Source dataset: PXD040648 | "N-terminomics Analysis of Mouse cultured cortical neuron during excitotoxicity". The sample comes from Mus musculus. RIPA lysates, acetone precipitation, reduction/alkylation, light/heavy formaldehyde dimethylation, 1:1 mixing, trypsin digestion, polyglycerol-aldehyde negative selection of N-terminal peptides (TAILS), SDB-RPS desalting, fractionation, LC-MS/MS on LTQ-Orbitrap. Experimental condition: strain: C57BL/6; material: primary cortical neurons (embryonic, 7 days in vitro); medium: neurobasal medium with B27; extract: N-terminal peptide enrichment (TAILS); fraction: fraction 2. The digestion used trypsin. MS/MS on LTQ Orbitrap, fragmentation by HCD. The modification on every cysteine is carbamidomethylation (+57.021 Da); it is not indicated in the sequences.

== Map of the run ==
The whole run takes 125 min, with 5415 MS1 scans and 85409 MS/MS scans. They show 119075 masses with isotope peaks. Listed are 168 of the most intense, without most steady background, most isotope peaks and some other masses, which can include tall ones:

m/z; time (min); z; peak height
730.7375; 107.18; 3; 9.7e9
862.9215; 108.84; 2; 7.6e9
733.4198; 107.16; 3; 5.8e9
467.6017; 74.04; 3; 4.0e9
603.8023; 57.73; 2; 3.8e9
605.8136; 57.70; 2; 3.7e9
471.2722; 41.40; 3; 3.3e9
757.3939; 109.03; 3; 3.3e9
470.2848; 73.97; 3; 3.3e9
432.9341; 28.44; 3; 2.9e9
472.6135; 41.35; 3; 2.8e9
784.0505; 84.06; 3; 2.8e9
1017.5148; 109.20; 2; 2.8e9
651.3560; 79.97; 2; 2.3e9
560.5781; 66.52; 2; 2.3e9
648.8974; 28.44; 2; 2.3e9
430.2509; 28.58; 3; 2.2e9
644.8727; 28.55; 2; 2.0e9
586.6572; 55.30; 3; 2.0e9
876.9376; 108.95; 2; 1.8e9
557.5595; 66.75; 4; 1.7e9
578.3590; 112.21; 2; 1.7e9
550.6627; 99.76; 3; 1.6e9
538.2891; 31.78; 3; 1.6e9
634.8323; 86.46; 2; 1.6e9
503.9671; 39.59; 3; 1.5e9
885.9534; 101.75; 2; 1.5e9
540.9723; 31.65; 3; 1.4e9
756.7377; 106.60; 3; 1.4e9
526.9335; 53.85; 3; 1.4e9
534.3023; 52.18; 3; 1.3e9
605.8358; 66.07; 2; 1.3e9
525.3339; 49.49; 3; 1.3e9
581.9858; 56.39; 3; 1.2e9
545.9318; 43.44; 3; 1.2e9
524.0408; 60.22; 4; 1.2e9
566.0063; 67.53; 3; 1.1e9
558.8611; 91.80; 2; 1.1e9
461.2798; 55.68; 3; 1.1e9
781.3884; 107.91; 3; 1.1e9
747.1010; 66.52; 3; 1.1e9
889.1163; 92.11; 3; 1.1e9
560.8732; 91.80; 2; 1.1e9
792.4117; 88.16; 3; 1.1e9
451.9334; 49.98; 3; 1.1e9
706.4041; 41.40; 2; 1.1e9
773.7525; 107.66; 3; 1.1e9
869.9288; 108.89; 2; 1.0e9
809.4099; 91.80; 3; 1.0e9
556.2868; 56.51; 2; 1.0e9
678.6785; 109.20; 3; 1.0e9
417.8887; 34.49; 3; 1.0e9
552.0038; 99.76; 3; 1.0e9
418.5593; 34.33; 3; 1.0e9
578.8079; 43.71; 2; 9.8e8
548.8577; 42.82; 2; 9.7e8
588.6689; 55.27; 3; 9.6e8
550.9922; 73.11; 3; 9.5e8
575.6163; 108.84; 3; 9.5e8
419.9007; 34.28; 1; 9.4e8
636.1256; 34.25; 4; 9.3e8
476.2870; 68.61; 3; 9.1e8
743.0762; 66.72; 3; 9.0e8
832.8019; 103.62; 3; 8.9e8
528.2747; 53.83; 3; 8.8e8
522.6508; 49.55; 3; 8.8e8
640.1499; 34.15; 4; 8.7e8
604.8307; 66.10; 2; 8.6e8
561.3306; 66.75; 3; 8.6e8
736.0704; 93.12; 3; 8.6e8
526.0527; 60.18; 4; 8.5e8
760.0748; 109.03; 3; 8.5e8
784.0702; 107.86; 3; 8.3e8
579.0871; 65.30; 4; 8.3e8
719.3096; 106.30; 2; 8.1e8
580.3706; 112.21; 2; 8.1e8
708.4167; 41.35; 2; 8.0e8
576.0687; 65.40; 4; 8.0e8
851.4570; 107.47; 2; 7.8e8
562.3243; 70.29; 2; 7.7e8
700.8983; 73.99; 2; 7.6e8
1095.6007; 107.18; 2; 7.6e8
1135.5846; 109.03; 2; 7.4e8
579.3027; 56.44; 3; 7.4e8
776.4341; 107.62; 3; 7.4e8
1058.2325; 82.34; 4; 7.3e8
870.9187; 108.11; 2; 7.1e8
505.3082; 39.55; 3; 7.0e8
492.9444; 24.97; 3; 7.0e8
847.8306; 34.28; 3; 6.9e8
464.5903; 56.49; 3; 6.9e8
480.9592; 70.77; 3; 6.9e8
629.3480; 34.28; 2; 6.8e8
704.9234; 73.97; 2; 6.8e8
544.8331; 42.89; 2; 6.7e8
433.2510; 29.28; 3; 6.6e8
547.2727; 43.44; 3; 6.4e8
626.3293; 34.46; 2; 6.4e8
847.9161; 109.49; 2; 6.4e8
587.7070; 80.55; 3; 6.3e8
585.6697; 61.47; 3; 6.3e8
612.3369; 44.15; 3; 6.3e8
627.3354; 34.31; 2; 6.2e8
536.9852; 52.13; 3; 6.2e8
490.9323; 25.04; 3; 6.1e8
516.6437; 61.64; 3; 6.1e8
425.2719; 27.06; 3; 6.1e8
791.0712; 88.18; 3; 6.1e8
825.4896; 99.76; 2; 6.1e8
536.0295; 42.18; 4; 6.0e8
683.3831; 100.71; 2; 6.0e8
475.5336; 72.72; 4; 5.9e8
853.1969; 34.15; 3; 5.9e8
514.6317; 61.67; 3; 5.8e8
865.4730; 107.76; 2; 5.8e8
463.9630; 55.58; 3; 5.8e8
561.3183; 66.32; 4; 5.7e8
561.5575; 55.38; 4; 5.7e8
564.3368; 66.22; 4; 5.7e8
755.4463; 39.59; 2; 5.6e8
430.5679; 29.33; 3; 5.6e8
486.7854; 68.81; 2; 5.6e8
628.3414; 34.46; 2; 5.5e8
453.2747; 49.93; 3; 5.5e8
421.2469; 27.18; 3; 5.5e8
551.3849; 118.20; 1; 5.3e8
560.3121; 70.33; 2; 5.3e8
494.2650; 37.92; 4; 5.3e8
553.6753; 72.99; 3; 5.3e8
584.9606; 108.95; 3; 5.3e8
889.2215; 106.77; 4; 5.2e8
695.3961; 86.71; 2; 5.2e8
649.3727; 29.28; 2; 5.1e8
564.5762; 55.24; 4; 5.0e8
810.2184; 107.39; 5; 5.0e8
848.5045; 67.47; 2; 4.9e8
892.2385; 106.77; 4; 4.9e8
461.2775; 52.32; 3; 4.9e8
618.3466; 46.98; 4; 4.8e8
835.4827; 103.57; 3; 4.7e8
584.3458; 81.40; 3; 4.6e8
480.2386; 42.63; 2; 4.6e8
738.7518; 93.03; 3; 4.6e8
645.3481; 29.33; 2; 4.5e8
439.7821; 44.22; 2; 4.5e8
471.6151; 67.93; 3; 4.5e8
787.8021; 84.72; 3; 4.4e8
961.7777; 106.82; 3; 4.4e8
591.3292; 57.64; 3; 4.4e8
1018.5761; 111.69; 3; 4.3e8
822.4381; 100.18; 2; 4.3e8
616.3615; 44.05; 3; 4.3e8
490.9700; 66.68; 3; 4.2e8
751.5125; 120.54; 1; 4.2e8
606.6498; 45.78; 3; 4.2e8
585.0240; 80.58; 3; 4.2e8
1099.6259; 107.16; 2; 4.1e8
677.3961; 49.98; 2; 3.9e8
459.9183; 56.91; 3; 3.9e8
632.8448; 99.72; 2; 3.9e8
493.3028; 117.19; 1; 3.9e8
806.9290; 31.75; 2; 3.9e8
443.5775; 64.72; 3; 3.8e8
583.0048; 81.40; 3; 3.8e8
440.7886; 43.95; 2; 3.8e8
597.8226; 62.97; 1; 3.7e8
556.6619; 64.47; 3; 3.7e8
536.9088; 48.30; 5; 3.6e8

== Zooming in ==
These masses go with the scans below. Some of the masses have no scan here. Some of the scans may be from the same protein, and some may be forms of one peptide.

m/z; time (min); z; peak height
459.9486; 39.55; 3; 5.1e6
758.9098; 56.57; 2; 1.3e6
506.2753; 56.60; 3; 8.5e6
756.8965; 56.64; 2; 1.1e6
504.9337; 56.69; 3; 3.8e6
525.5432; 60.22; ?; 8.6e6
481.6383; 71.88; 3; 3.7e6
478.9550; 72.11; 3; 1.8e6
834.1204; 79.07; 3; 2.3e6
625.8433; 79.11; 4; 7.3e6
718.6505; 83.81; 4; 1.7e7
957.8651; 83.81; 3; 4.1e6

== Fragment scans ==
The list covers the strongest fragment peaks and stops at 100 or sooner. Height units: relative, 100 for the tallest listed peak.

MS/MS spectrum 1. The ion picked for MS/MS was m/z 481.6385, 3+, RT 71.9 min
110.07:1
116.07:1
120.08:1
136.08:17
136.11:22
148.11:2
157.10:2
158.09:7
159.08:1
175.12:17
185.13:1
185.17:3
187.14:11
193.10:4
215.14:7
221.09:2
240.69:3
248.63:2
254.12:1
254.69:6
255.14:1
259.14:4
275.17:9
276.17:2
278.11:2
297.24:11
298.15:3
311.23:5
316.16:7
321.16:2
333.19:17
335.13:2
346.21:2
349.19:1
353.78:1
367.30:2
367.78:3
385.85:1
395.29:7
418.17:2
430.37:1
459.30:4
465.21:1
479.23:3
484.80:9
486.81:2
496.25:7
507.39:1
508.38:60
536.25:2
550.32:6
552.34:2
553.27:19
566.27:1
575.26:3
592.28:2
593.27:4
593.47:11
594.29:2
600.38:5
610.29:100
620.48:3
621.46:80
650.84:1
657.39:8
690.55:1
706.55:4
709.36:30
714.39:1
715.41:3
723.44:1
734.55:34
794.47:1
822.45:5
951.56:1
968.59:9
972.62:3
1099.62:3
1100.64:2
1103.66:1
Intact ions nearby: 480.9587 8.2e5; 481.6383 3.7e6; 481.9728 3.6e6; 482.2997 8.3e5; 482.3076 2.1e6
Putative peptide: [Dimethyl:2H(4)]-MK[Dimethyl:2H(4)]ALILVGGYGTR [fairly high, 90%]
From: Mannose-1-phosphate guanylyltransferase catalytic subunit beta (Gmppb, Q8BTZ7)
Ion assignments: y1 175.12, y2 276.17, y3 333.19, y4 496.25, y4²⁺ 248.63, y5 553.27, y6 610.29, y7 709.36, y8 822.45, b3 395.29, b4 508.38, b4²⁺ 254.69, b5 621.46, b5²⁺ 311.23, b6 734.55, b6²⁺ 367.78, y1-NH3 158.09, y2-NH3 259.14, y3-NH3 316.16, y4-NH3 479.23, y5-NH3 536.25, y6-H2O 592.28, y6-NH3 593.27, a1 136.11, a3 367.30, a5 593.47, a6 706.55, int VG 157.10, int GT 159.08, int AL 185.13, int GY-CO 193.10, int GY 221.09, int GGY 278.11, int GGYG 335.13, imm. Y 136.08

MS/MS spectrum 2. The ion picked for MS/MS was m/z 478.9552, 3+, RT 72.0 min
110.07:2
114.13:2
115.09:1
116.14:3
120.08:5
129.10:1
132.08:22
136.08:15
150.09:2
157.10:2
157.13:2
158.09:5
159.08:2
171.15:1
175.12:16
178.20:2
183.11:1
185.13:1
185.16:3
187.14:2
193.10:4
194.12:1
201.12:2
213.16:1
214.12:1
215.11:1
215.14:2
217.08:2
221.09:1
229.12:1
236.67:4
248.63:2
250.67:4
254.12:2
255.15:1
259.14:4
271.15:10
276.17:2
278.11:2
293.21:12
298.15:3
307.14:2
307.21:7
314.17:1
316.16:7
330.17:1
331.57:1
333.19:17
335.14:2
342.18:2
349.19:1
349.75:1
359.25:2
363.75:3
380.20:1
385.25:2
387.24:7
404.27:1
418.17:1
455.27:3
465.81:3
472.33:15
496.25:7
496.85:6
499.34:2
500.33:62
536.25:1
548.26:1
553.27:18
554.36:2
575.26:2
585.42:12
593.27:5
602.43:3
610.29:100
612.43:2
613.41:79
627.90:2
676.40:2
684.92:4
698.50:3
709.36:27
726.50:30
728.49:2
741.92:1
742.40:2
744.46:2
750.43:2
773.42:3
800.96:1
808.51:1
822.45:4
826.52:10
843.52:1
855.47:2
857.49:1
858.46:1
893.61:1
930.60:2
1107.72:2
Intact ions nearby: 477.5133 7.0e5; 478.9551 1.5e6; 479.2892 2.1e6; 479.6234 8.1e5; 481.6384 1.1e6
Against scan 1, the neutral mass is about 8.05 Da lighter. Shared peaks include that scan's y2, y3, y4, y4²⁺, y5, y6, y7 and y8. Moved by the same mass, divided by the ion's charge: scan 1's b3 to 387.24, b4 to 500.33, b4²⁺ to 250.67, b5 to 613.41, b5²⁺ to 307.21.
Putative peptide: [Dimethyl]-MK[Dimethyl]ALILVGGYGTR [fairly high, 90%]
From: Mannose-1-phosphate guanylyltransferase catalytic subunit beta (Gmppb, Q8BTZ7)
Ion assignments: y1 175.12, y2 276.17, y3 333.19, y4 496.25, y4²⁺ 248.63, y5 553.27, y6 610.29, y7 709.36, y8 822.45, b3 387.24, b3²⁺ 194.12, b4 500.33, b4²⁺ 250.67, b5 613.41, b5²⁺ 307.21, b6 726.50, b6²⁺ 363.75, y1-NH3 158.09, y2-NH3 259.14, y3-NH3 316.16, y5-NH3 536.25, y6-NH3 593.27, b2-NH3²⁺ 150.09, a1 132.08, a3 359.25, a4 472.33, a5 585.42, a6 698.50, int VG-CO 129.10, int VG 157.10, int AL-CO 157.13, int GT 159.08, int AL 185.13, int LV-CO 185.16, int GY-CO 193.10, int LV 213.16, int VGG 214.12, int GY 221.09, int GGY 278.11, int GGYG 335.14, imm. Y 136.08

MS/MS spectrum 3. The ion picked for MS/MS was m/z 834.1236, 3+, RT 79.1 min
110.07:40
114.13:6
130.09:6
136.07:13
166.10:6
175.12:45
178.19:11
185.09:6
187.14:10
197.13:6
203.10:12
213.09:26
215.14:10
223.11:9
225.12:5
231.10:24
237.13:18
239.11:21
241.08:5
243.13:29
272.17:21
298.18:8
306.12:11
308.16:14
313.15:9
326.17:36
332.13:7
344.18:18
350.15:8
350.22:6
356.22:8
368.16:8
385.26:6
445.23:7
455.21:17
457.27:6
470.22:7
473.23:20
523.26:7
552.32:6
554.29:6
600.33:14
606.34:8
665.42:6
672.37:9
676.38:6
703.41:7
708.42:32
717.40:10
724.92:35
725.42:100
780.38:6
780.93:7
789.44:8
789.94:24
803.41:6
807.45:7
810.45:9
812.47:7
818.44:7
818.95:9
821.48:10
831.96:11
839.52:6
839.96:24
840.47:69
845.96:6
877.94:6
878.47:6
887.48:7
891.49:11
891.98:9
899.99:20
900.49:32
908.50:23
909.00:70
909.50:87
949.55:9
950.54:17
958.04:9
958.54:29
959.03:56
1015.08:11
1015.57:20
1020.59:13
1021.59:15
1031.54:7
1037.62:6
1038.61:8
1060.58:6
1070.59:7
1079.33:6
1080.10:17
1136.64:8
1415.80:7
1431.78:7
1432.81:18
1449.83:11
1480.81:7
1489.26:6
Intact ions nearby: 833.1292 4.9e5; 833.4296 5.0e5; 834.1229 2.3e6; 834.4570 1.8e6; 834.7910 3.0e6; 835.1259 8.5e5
Putative peptide: ETIELVHTEPTNVAQLPSRIPR [high, 99%]
From: Twinfilin-2 (Twf2, Q9Z0P5)
Ion assignments: y1 175.12, y2 272.17, y3 385.26, y9 1037.62, y12²⁺ 676.38, y13²⁺ 724.92, y14²⁺ 789.44, y15²⁺ 839.96, y16²⁺ 908.50, y17²⁺ 958.04, b2 231.10, b3 344.18, b4 473.23, y6-NH3 708.42, y7-NH3 821.48, y8-NH3 949.55, y9-NH3 1020.59, y13-NH3 1431.78, y14-NH3²⁺ 780.93, y16-NH3²⁺ 899.99, y19-NH3²⁺ 1070.59, b2-H2O 213.09, b3-H2O 326.17, b4-H2O 455.21, a2 203.10, a4 445.23, int LPS 298.18, int PTN 313.15, int HTE-H2O 350.15, int LVH 350.22, int IEL 356.22, int HTE 368.16, int TIEL 457.27, imm. H 110.07, y16-NH3²⁺ isotope 900.49, y9-NH3 isotope 1021.59, y9 isotope 1038.61

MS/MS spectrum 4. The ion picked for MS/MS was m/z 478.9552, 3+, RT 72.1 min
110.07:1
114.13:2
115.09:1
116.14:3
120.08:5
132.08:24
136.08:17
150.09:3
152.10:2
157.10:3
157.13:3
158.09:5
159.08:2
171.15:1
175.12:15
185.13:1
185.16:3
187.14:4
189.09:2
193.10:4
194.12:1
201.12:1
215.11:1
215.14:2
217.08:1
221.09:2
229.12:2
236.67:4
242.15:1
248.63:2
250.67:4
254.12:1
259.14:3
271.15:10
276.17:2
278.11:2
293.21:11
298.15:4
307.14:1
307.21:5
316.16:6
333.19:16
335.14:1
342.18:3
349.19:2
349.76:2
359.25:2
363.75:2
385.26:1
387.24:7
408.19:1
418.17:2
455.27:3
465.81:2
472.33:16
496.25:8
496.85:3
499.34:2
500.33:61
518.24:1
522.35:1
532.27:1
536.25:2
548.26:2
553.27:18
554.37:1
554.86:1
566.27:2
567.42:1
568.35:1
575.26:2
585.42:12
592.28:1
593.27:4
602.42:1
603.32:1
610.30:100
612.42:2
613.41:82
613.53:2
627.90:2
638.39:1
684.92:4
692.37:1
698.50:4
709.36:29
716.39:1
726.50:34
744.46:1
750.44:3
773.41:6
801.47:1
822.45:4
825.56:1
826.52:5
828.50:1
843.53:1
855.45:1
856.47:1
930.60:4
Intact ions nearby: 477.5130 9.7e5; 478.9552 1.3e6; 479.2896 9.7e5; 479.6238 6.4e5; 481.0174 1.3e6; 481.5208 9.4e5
The same precursor as scan 2 and at about the same time. Recurring here: scan 2's y2, y3, y4, y4²⁺, y5, y6, y7 and y8.
Putative peptide: [Dimethyl]-MK[Dimethyl]ALILVGGYGTR [fairly high, 90%]
From: Mannose-1-phosphate guanylyltransferase catalytic subunit beta (Gmppb, Q8BTZ7)
Ion assignments: y1 175.12, y2 276.17, y3 333.19, y4 496.25, y4²⁺ 248.63, y5 553.27, y6 610.30, y7 709.36, y8 822.45, y12²⁺ 638.39, b3 387.24, b3²⁺ 194.12, b4 500.33, b4²⁺ 250.67, b5 613.41, b5²⁺ 307.21, b6 726.50, b6²⁺ 363.75, b7 825.56, y1-NH3 158.09, y2-NH3 259.14, y3-NH3 316.16, y6-H2O 592.28, y6-NH3 593.27, b2-NH3²⁺ 150.09, b4-NH3²⁺ 242.15, a1 132.08, a3 359.25, a4 472.33, a5 585.42, a6 698.50, int VG 157.10, int AL-CO 157.13, int GT 159.08, int AL 185.13, int GY-CO 193.10, int GY 221.09, int GGY 278.11, int GGYG 335.14, imm. Y 136.08

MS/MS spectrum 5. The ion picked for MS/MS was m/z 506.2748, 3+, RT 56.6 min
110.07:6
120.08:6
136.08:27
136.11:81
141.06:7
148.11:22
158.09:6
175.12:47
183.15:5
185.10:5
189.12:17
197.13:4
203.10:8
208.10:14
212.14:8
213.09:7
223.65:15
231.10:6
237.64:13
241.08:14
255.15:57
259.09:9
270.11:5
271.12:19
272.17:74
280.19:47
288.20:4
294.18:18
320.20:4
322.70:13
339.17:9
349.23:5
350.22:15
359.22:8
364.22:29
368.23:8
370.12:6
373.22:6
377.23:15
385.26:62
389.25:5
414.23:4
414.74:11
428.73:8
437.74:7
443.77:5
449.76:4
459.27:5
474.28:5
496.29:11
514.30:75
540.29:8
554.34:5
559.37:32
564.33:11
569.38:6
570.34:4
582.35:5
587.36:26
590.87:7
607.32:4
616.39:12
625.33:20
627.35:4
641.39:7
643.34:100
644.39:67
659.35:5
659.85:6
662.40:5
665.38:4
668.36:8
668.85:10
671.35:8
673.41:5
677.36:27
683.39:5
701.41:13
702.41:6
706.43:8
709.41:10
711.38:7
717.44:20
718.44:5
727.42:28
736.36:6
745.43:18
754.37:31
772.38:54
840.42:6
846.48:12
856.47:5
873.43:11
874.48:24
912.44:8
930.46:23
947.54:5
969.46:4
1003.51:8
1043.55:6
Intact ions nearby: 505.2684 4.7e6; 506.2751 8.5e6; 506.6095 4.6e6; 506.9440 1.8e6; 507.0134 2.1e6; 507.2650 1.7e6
Putative peptide: [Dimethyl:2H(4)]-MRGPLGTEEELPR [fairly high, 90%]
From: Chromodomain-helicase-DNA-binding protein 5 (Chd5, A2A8L1)
Ion assignments: y1 175.12, y2 272.17, y3 385.26, y4 514.30, y5 643.34, y6 772.38, y7 873.43, y8 930.46, y12²⁺ 677.36, b2 320.20, b3 377.23, b3²⁺ 189.12, b4 474.28, b4²⁺ 237.64, b5 587.36, b5²⁺ 294.18, b6 644.39, b6²⁺ 322.70, b7 745.43, b7²⁺ 373.22, b8 874.48, b8²⁺ 437.74, b9 1003.51, y1-NH3 158.09, y2-NH3 255.15, y3-NH3 368.23, y4-H2O 496.29, y5-H2O 625.33, y6-H2O 754.37, y8-H2O 912.44, y12-H2O²⁺ 668.36, y12-NH3²⁺ 668.85, b5-NH3 570.34, b6-NH3 627.35, b7-H2O 727.42, b7-H2O²⁺ 364.22, b8-H2O 856.47, b8-H2O²⁺ 428.73, a1 136.11, a3 349.23, a5 559.37, a6 616.39, a7 717.44, a8 846.48, int TE-CO 203.10, int TE-H2O 213.09, int TE 231.10, int EE-H2O 241.08, int EE 259.09

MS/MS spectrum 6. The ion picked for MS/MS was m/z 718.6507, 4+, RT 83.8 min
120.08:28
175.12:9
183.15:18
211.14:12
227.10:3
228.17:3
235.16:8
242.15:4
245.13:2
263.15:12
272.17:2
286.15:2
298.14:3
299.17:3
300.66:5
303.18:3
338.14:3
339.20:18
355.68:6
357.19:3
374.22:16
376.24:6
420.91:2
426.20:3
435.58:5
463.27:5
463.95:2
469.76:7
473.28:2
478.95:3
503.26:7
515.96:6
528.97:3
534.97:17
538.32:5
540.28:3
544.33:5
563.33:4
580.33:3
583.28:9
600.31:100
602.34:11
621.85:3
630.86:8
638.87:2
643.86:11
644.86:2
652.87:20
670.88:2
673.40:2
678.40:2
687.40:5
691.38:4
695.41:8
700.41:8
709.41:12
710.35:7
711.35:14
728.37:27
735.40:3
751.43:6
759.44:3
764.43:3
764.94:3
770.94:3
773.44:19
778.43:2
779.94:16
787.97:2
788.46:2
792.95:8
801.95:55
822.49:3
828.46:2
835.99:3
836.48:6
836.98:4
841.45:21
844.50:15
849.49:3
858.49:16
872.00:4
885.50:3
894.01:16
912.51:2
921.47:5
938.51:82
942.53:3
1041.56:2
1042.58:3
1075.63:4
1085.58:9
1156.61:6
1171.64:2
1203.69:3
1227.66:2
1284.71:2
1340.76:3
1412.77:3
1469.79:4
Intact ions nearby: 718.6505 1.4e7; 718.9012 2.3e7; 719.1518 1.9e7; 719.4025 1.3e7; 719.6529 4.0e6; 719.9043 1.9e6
Putative peptide: [Dimethyl:2H(4)]-TEISVESK[Dimethyl:2H(4)]HQTLQGLAFPLQPEAQR [fairly high, 90%]
From: Twinfilin-2 (Twf2, Q9Z0P5)
Ion assignments: y1 175.12, y2 303.18, y3 374.22, y4 503.26, y5 600.31, y5²⁺ 300.66, y6 728.37, y7 841.45, y8 938.51, y8²⁺ 469.76, y9 1085.58, y10 1156.61, b2 263.15, b3 376.24, b4 463.27, b6 691.38, b9 1075.63, b9²⁺ 538.32, b10 1203.69, b10²⁺ 602.34, b11²⁺ 652.87, b11³⁺ 435.58, b12²⁺ 709.41, b12³⁺ 473.28, b13²⁺ 773.44, b13³⁺ 515.96, b14²⁺ 801.95, b14³⁺ 534.97, b15²⁺ 858.49, b16²⁺ 894.01, y2-NH3 286.15, y3-NH3 357.19, y5-NH3 583.28, y6-H2O 710.35, y6-NH3 711.35, y6-H2O²⁺ 355.68, y8-NH3 921.47, b5-H2O 544.33, b11-H2O²⁺ 643.86, b12-H2O²⁺ 700.41, b13-H2O²⁺ 764.43, b14-H2O²⁺ 792.95, b15-H2O²⁺ 849.49, b16-NH3²⁺ 885.50, a2 235.16, int PL-CO 183.15, int PL 211.14, int PE 227.10, int LQ 242.15, int FP 245.13, int PEA 298.14, int LQG 299.17, int PLQ 339.20, int QPEA 426.20, imm. F 120.08

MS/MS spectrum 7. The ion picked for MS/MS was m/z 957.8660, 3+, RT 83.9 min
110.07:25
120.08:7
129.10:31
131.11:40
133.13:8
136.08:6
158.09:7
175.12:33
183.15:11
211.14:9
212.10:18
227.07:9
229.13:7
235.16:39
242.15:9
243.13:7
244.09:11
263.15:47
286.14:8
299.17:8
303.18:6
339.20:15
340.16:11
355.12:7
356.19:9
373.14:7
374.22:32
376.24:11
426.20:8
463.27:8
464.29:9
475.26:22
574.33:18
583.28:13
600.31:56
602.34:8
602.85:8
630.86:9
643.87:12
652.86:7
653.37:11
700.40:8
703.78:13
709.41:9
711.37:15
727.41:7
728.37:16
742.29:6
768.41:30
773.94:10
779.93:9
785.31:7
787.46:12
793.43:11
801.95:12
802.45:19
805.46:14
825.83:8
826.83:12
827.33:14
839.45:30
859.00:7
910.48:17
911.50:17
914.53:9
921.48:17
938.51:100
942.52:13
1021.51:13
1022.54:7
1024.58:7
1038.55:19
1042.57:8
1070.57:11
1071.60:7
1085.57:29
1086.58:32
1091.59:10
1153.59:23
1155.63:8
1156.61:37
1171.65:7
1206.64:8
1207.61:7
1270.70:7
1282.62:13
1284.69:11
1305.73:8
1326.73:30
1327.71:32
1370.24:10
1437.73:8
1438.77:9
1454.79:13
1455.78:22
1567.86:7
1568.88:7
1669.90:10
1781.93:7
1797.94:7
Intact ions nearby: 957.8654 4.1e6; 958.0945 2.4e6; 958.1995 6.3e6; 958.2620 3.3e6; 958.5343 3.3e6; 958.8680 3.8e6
Same neutral mass as scan 6, in a different charge state and at about the same time. Recurring here: scan 6's y1, y2, y3, y5, y6, y8, y9 and y10.
Putative peptide: [Dimethyl:2H(4)]-TEISVESK[Dimethyl:2H(4)]HQTLQGLAFPLQPEAQR [fairly high, 90%]
From: Twinfilin-2 (Twf2, Q9Z0P5)
Ion assignments: y1 175.12, y2 303.18, y3 374.22, y5 600.31, y6 728.37, y8 938.51, y9 1085.57, y10 1156.61, y12 1326.73, y13 1454.79, y14 1567.86, y20²⁺ 1155.63, b2 263.15, b3 376.24, b4 463.27, b10²⁺ 602.34, b11²⁺ 652.86, b12²⁺ 709.41, b14²⁺ 801.95, y1-NH3 158.09, y5-NH3 583.28, y8-NH3 921.48, y13-NH3 1437.73, b11-H2O²⁺ 643.87, b12-H2O²⁺ 700.40, b14-NH3²⁺ 793.43, a2 235.16, int PL-CO 183.15, int PL 211.14, int LQ 242.15, int EI 243.13, int LQG 299.17, int PLQ 339.20, int QPEA 426.20, imm. H 110.07, imm. F 120.08, b11²⁺ isotope 653.37, b14²⁺ isotope 802.45, y9 isotope 1086.58, y13 isotope 1455.78

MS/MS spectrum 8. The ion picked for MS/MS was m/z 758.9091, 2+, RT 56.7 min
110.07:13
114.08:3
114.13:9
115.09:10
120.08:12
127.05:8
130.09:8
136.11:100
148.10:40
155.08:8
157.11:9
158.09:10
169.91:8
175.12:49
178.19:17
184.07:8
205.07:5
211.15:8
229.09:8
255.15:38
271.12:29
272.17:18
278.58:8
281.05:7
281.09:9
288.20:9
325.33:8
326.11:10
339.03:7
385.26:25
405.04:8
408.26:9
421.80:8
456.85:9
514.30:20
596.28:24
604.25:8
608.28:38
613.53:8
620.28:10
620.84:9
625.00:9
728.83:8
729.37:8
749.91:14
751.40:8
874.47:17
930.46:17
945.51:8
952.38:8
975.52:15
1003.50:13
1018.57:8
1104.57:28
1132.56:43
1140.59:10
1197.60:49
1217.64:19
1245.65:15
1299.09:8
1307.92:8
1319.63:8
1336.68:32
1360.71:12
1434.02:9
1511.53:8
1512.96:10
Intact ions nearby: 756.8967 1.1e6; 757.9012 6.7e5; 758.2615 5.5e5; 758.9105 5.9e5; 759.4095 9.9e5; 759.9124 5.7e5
The same neutral mass as scan 5, at another charge and at about the same time. Shared peaks include that scan's b8, b9, y1, y2, y3, y4 and y8.
Putative peptide: [Dimethyl:2H(4)]-MRGPLGTEEELPR [fairly high, 90%]
From: Chromodomain-helicase-DNA-binding protein 5 (Chd5, A2A8L1)
Ion assignments: y1 175.12, y2 272.17, y3 385.26, y4 514.30, y8 930.46, y10 1140.59, y11 1197.60, b8 874.47, b9 1003.50, b10 1132.56, b11 1245.65, y1-H2O 157.11, y1-NH3 158.09, y2-NH3 255.15, y12-NH3 1336.68, a1 136.11, a9 975.52, a10 1104.57, parent-H2O²⁺ 749.91, int GP 155.08

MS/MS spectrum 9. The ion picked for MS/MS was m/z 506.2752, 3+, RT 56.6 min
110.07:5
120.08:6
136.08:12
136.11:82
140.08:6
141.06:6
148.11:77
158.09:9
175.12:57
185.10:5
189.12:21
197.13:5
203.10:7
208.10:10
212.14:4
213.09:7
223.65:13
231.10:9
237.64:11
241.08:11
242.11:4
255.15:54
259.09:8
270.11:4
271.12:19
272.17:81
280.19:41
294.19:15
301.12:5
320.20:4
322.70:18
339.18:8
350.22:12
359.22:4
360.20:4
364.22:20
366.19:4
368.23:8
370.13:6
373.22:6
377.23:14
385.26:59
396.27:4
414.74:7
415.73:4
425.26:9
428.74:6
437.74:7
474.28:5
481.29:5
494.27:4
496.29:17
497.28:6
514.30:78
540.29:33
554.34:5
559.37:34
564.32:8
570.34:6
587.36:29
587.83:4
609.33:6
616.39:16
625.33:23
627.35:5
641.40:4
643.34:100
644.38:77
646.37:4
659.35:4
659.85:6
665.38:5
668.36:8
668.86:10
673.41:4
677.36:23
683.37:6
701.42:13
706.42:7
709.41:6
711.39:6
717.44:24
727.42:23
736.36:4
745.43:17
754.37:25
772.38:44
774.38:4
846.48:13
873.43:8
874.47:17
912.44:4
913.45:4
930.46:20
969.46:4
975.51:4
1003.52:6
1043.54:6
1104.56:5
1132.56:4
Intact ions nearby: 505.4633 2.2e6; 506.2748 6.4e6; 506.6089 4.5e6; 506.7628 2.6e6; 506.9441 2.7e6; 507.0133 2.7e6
The same neutral mass as scan 8, at another charge and at about the same time. Recurring here: that scan's b8, b10, y1, y2, y3, y4 and y8.
Putative peptide: [Dimethyl:2H(4)]-MRGPLGTEEELPR [fairly high, 90%]
From: Chromodomain-helicase-DNA-binding protein 5 (Chd5, A2A8L1)
Ion assignments: y1 175.12, y2 272.17, y3 385.26, y4 514.30, y5 643.34, y6 772.38, y7 873.43, y8 930.46, y9 1043.54, y12²⁺ 677.36, b2 320.20, b3 377.23, b3²⁺ 189.12, b4 474.28, b4²⁺ 237.64, b5 587.36, b5²⁺ 294.19, b6 644.38, b6²⁺ 322.70, b7 745.43, b7²⁺ 373.22, b8 874.47, b8²⁺ 437.74, b9 1003.52, b10 1132.56, y1-NH3 158.09, y2-NH3 255.15, y3-NH3 368.23, y4-H2O 496.29, y5-H2O 625.33, y6-H2O 754.37, y8-H2O 912.44, y12-H2O²⁺ 668.36, b3-H2O 359.22, b3-NH3 360.20, b5-NH3 570.34, b6-NH3 627.35, b7-H2O 727.42, b7-H2O²⁺ 364.22, b8-H2O²⁺ 428.74, a1 136.11, a5 559.37, a6 616.39, a7 717.44, a8 846.48, int TE-CO 203.10, int TE-H2O 213.09, int TE 231.10, int EE-H2O 241.08, int EE 259.09, y12-H2O²⁺ isotope 668.86, y8-H2O isotope 913.45

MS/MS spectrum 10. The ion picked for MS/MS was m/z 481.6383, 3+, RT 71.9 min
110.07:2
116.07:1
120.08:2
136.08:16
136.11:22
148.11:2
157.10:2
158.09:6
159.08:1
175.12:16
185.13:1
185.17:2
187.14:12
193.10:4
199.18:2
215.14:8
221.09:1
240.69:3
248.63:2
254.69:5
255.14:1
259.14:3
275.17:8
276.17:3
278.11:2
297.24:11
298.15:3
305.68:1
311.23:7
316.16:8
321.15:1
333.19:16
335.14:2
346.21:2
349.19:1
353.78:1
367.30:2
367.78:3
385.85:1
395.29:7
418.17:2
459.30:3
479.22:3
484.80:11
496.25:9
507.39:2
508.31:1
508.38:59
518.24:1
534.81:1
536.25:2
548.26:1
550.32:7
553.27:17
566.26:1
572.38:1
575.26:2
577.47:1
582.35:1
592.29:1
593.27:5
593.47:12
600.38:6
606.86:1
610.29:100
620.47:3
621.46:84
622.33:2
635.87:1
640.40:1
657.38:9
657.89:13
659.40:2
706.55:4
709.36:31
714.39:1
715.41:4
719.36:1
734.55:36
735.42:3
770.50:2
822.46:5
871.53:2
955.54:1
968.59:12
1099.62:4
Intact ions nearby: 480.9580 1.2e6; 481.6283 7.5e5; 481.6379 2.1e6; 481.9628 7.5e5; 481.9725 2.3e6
Same precursor as scan 1 and at about the same time. Shared peaks include that scan's y2, y3, y4, y4²⁺, y5, y6, y7 and y8.
Putative peptide: [Dimethyl:2H(4)]-MK[Dimethyl:2H(4)]ALILVGGYGTR [fairly high, 90%]
From: Mannose-1-phosphate guanylyltransferase catalytic subunit beta (Gmppb, Q8BTZ7)
Ion assignments: y1 175.12, y2 276.17, y3 333.19, y4 496.25, y4²⁺ 248.63, y5 553.27, y6 610.29, y7 709.36, y8 822.46, b3 395.29, b4 508.38, b4²⁺ 254.69, b5 621.46, b5²⁺ 311.23, b6 734.55, b6²⁺ 367.78, y1-NH3 158.09, y2-NH3 259.14, y3-NH3 316.16, y4-NH3 479.22, y5-NH3 536.25, y6-H2O 592.29, y6-NH3 593.27, a1 136.11, a3 367.30, a5 593.47, a6 706.55, int VG 157.10, int GT 159.08, int AL 185.13, int GY-CO 193.10, int GY 221.09, int GGY 278.11, int GGYG 335.14, imm. Y 136.08

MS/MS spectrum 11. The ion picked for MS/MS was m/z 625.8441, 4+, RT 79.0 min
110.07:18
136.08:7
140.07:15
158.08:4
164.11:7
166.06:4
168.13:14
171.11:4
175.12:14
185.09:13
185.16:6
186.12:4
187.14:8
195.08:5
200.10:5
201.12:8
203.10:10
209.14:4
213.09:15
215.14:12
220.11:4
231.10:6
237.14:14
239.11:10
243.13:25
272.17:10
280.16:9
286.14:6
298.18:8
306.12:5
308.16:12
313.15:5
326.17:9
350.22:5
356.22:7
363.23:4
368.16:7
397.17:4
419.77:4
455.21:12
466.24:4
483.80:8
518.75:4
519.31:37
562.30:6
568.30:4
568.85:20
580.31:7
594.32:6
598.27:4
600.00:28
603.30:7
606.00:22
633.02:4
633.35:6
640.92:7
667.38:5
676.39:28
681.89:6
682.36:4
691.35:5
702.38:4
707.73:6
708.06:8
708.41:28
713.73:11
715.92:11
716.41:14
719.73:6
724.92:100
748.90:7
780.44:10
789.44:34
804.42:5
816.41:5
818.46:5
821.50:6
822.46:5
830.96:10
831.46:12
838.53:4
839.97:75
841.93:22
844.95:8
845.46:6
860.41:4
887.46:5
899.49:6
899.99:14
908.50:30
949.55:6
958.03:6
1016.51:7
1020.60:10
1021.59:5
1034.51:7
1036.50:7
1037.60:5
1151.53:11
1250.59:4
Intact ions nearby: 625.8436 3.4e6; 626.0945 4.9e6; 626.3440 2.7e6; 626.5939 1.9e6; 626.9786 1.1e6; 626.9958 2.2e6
The same neutral mass as scan 3, in a different charge state and at about the same time. The peaks in common include scan 3's y1, y2, y12²⁺, y13²⁺, y14²⁺, y15²⁺, y16²⁺ and y17²⁺.
Putative peptide: ETIELVHTEPTNVAQLPSRIPR [high, 99%]
From: Twinfilin-2 (Twf2, Q9Z0P5)
Ion assignments: y1 175.12, y2 272.17, y6²⁺ 363.23, y7 838.53, y7²⁺ 419.77, y8²⁺ 483.80, y9²⁺ 519.31, y10²⁺ 568.85, y12²⁺ 676.39, y13²⁺ 724.92, y14²⁺ 789.44, y15²⁺ 839.97, y16²⁺ 908.50, y16³⁺ 606.00, y17²⁺ 958.03, y19³⁺ 719.73, b2 231.10, y6-NH3 708.41, y7-NH3 821.50, y8-NH3 949.55, y9-NH3 1020.60, y13-H2O²⁺ 715.92, y13-NH3²⁺ 716.41, y14-H2O²⁺ 780.44, y15-H2O²⁺ 830.96, y15-NH3²⁺ 831.46, y16-H2O²⁺ 899.49, y16-NH3²⁺ 899.99, b2-H2O 213.09, b3-H2O 326.17, b4-H2O 455.21, b5-H2O 568.30, b7-H2O 804.42, b9-H2O 1034.51, a2 203.10, int VA 171.11, int PS 185.09, int TI-CO 187.14, int AQ 200.10, int VH-CO 209.14, int TI 215.14, int VH 237.14, int HT 239.11, int IE 243.13, int LPS-H2O 280.16, int LPS 298.18, int PTN 313.15, int LVH 350.22, int IEL 356.22, int HTE 368.16, imm. H 110.07

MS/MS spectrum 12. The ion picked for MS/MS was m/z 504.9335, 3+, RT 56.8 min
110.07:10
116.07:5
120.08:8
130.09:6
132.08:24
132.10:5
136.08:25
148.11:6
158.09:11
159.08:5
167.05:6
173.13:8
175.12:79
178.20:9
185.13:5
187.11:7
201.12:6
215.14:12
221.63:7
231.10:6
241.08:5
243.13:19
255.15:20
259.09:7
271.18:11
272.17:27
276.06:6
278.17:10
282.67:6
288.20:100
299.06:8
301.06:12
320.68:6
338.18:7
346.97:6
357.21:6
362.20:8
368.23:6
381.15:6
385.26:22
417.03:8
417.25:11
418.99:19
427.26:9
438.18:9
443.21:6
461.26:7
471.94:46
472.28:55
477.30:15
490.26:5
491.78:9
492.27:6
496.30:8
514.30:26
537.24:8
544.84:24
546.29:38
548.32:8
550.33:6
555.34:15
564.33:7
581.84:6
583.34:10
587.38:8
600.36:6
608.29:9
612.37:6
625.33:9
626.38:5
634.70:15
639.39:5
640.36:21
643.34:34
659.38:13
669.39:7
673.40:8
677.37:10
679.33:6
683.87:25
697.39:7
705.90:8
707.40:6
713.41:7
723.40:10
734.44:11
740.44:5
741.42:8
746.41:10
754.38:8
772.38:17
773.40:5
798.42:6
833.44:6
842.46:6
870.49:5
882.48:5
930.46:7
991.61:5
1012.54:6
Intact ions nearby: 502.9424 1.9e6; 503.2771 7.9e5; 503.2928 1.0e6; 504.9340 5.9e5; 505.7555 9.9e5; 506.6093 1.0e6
Compared with scan 5, the neutral mass is about 4.02 Da lighter. The peaks in common include that scan's y1, y2, y3, y4, y5, y6 and y8. Moved by the same mass, divided by the ion's charge: scan 5's b3²⁺ to 187.11, b5 to 583.34, b6 to 640.36, b6²⁺ to 320.68, b7 to 741.42.
Putative peptide: MR[Dimethyl]GPLGTEEELPR [fairly high, 85%]; or another sequence or form [very low, 15%]
From: Chromodomain-helicase-DNA-binding protein 5 (Chd5, A2A8L1)
Ion assignments: y1 175.12, y2 272.17, y3 385.26, y4 514.30, y5 643.34, y6 772.38, y8 930.46, b3²⁺ 187.11, b5 583.34, b6 640.36, b6²⁺ 320.68, b7 741.42, y1-NH3 158.09, y2-NH3 255.15, y3-NH3 368.23, y4-H2O 496.30, y5-H2O 625.33, y6-H2O 754.38, b7-H2O 723.40, b7-H2O²⁺ 362.20, a5 555.34, a6 612.37, a7 713.41

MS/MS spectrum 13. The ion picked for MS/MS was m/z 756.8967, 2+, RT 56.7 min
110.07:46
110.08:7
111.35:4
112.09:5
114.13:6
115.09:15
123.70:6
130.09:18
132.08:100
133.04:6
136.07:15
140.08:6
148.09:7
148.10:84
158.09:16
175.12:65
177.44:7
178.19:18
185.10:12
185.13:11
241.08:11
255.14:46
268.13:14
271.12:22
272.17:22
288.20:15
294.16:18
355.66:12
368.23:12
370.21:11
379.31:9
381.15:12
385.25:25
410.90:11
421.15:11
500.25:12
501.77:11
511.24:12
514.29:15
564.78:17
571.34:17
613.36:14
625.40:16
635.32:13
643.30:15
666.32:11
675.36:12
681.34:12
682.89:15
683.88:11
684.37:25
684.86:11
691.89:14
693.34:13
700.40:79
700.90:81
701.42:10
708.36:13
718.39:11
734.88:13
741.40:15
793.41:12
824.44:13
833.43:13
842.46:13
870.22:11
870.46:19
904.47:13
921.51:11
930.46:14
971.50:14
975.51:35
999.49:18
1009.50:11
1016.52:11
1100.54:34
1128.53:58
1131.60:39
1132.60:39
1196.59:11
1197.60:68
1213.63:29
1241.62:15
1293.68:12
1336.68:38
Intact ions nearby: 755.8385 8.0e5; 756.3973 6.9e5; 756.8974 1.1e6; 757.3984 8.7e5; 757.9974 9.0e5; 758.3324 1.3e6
The same neutral mass as scan 12, at another charge and at about the same time. The peaks in common include scan 12's y1, y2, y3, y4 and y8.
Putative peptide: MR[Dimethyl]GPLGTEEELPR [fairly high, 85%]; or another sequence or form [very low, 15%]
From: Chromodomain-helicase-DNA-binding protein 5 (Chd5, A2A8L1)
Ion assignments: y1 175.12, y2 272.17, y3 385.25, y4 514.29, y8 930.46, y11 1197.60, b7 741.40, b8 870.46, b9 999.49, b9²⁺ 500.25, b10 1128.53, b10²⁺ 564.78, b11 1241.62, y1-NH3 158.09, y2-NH3 255.14, y3-NH3 368.23, a8 842.46, a9 971.50, a10 1100.54, a11 1213.63, imm. R-NH3 112.09

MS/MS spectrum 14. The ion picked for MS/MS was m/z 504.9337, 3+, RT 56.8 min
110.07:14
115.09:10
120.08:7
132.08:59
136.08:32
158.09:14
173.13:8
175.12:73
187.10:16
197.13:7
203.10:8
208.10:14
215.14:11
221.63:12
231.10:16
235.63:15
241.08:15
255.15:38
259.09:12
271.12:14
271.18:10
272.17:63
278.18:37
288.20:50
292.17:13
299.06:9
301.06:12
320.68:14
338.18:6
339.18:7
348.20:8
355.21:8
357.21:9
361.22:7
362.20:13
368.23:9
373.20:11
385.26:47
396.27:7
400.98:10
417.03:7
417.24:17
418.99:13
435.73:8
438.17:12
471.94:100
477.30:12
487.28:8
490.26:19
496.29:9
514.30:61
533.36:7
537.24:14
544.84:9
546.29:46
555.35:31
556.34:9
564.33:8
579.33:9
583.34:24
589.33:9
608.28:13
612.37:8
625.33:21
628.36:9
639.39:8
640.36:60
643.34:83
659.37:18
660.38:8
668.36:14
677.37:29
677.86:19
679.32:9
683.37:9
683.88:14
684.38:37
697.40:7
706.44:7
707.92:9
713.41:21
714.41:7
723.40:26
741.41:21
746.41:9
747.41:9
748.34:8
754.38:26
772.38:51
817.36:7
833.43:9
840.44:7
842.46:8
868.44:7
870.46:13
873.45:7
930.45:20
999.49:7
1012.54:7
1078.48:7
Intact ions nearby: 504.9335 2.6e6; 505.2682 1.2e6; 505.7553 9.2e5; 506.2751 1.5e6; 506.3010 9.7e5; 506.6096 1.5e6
Same neutral mass as scan 13, in a different charge state and at about the same time. A modification may sit on another residue here, which would move the fragments between the two sites. Shared peaks include that scan's b7, b8, b9, y1, y2, y3, y4 and y8.
Putative peptide: [Dimethyl]-MRGPLGTEEELPR [fairly high, 90%]
From: Chromodomain-helicase-DNA-binding protein 5 (Chd5, A2A8L1)
Ion assignments: y1 175.12, y2 272.17, y3 385.26, y4 514.30, y5 643.34, y6 772.38, y8 930.45, y12²⁺ 677.37, b3 373.20, b3²⁺ 187.10, b4²⁺ 235.63, b5 583.34, b5²⁺ 292.17, b6 640.36, b6²⁺ 320.68, b7 741.41, b8 870.46, b8²⁺ 435.73, b9 999.49, y1-NH3 158.09, y2-NH3 255.15, y3-NH3 368.23, y4-H2O 496.29, y5-H2O 625.33, y6-H2O 754.38, y12-H2O²⁺ 668.36, b7-H2O 723.40, b7-H2O²⁺ 362.20, a1 132.08, a5 555.35, a6 612.37, a7 713.41, a8 842.46, int TE-CO 203.10, int TE 231.10, int EE-H2O 241.08, int EE 259.09

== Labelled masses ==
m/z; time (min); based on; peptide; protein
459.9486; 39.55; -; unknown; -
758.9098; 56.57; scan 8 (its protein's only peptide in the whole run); [Dimethyl:2H(4)]-MRGPLGTEEELPR; Chd5 (rests on one peptide)
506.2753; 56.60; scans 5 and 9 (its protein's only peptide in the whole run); [Dimethyl:2H(4)]-MRGPLGTEEELPR; Chd5 (rests on one peptide)
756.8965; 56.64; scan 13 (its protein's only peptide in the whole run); MR[Dimethyl]GPLGTEEELPR; Chd5 (rests on one peptide)
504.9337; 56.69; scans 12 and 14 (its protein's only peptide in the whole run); [Dimethyl]-MRGPLGTEEELPR; Chd5 (rests on one peptide)
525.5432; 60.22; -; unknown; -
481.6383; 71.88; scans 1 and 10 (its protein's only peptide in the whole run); [Dimethyl:2H(4)]-MK[Dimethyl:2H(4)]ALILVGGYGTR; Gmppb (rests on one peptide)
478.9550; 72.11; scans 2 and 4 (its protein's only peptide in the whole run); [Dimethyl]-MK[Dimethyl]ALILVGGYGTR; Gmppb (rests on one peptide)
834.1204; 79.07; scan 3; ETIELVHTEPTNVAQLPSRIPR; Twf2
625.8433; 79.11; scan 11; ETIELVHTEPTNVAQLPSRIPR; Twf2
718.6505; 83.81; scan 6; [Dimethyl:2H(4)]-TEISVESK[Dimethyl:2H(4)]HQTLQGLAFPLQPEAQR; Twf2
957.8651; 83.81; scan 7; [Dimethyl:2H(4)]-TEISVESK[Dimethyl:2H(4)]HQTLQGLAFPLQPEAQR; Twf2

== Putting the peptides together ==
- Scans 3, 6, 7 and 11: 2 peptides of Twinfilin-2 (Twf2, Q9Z0P5). These scans cover residues 164-188 and 210-231 of its 349 residues.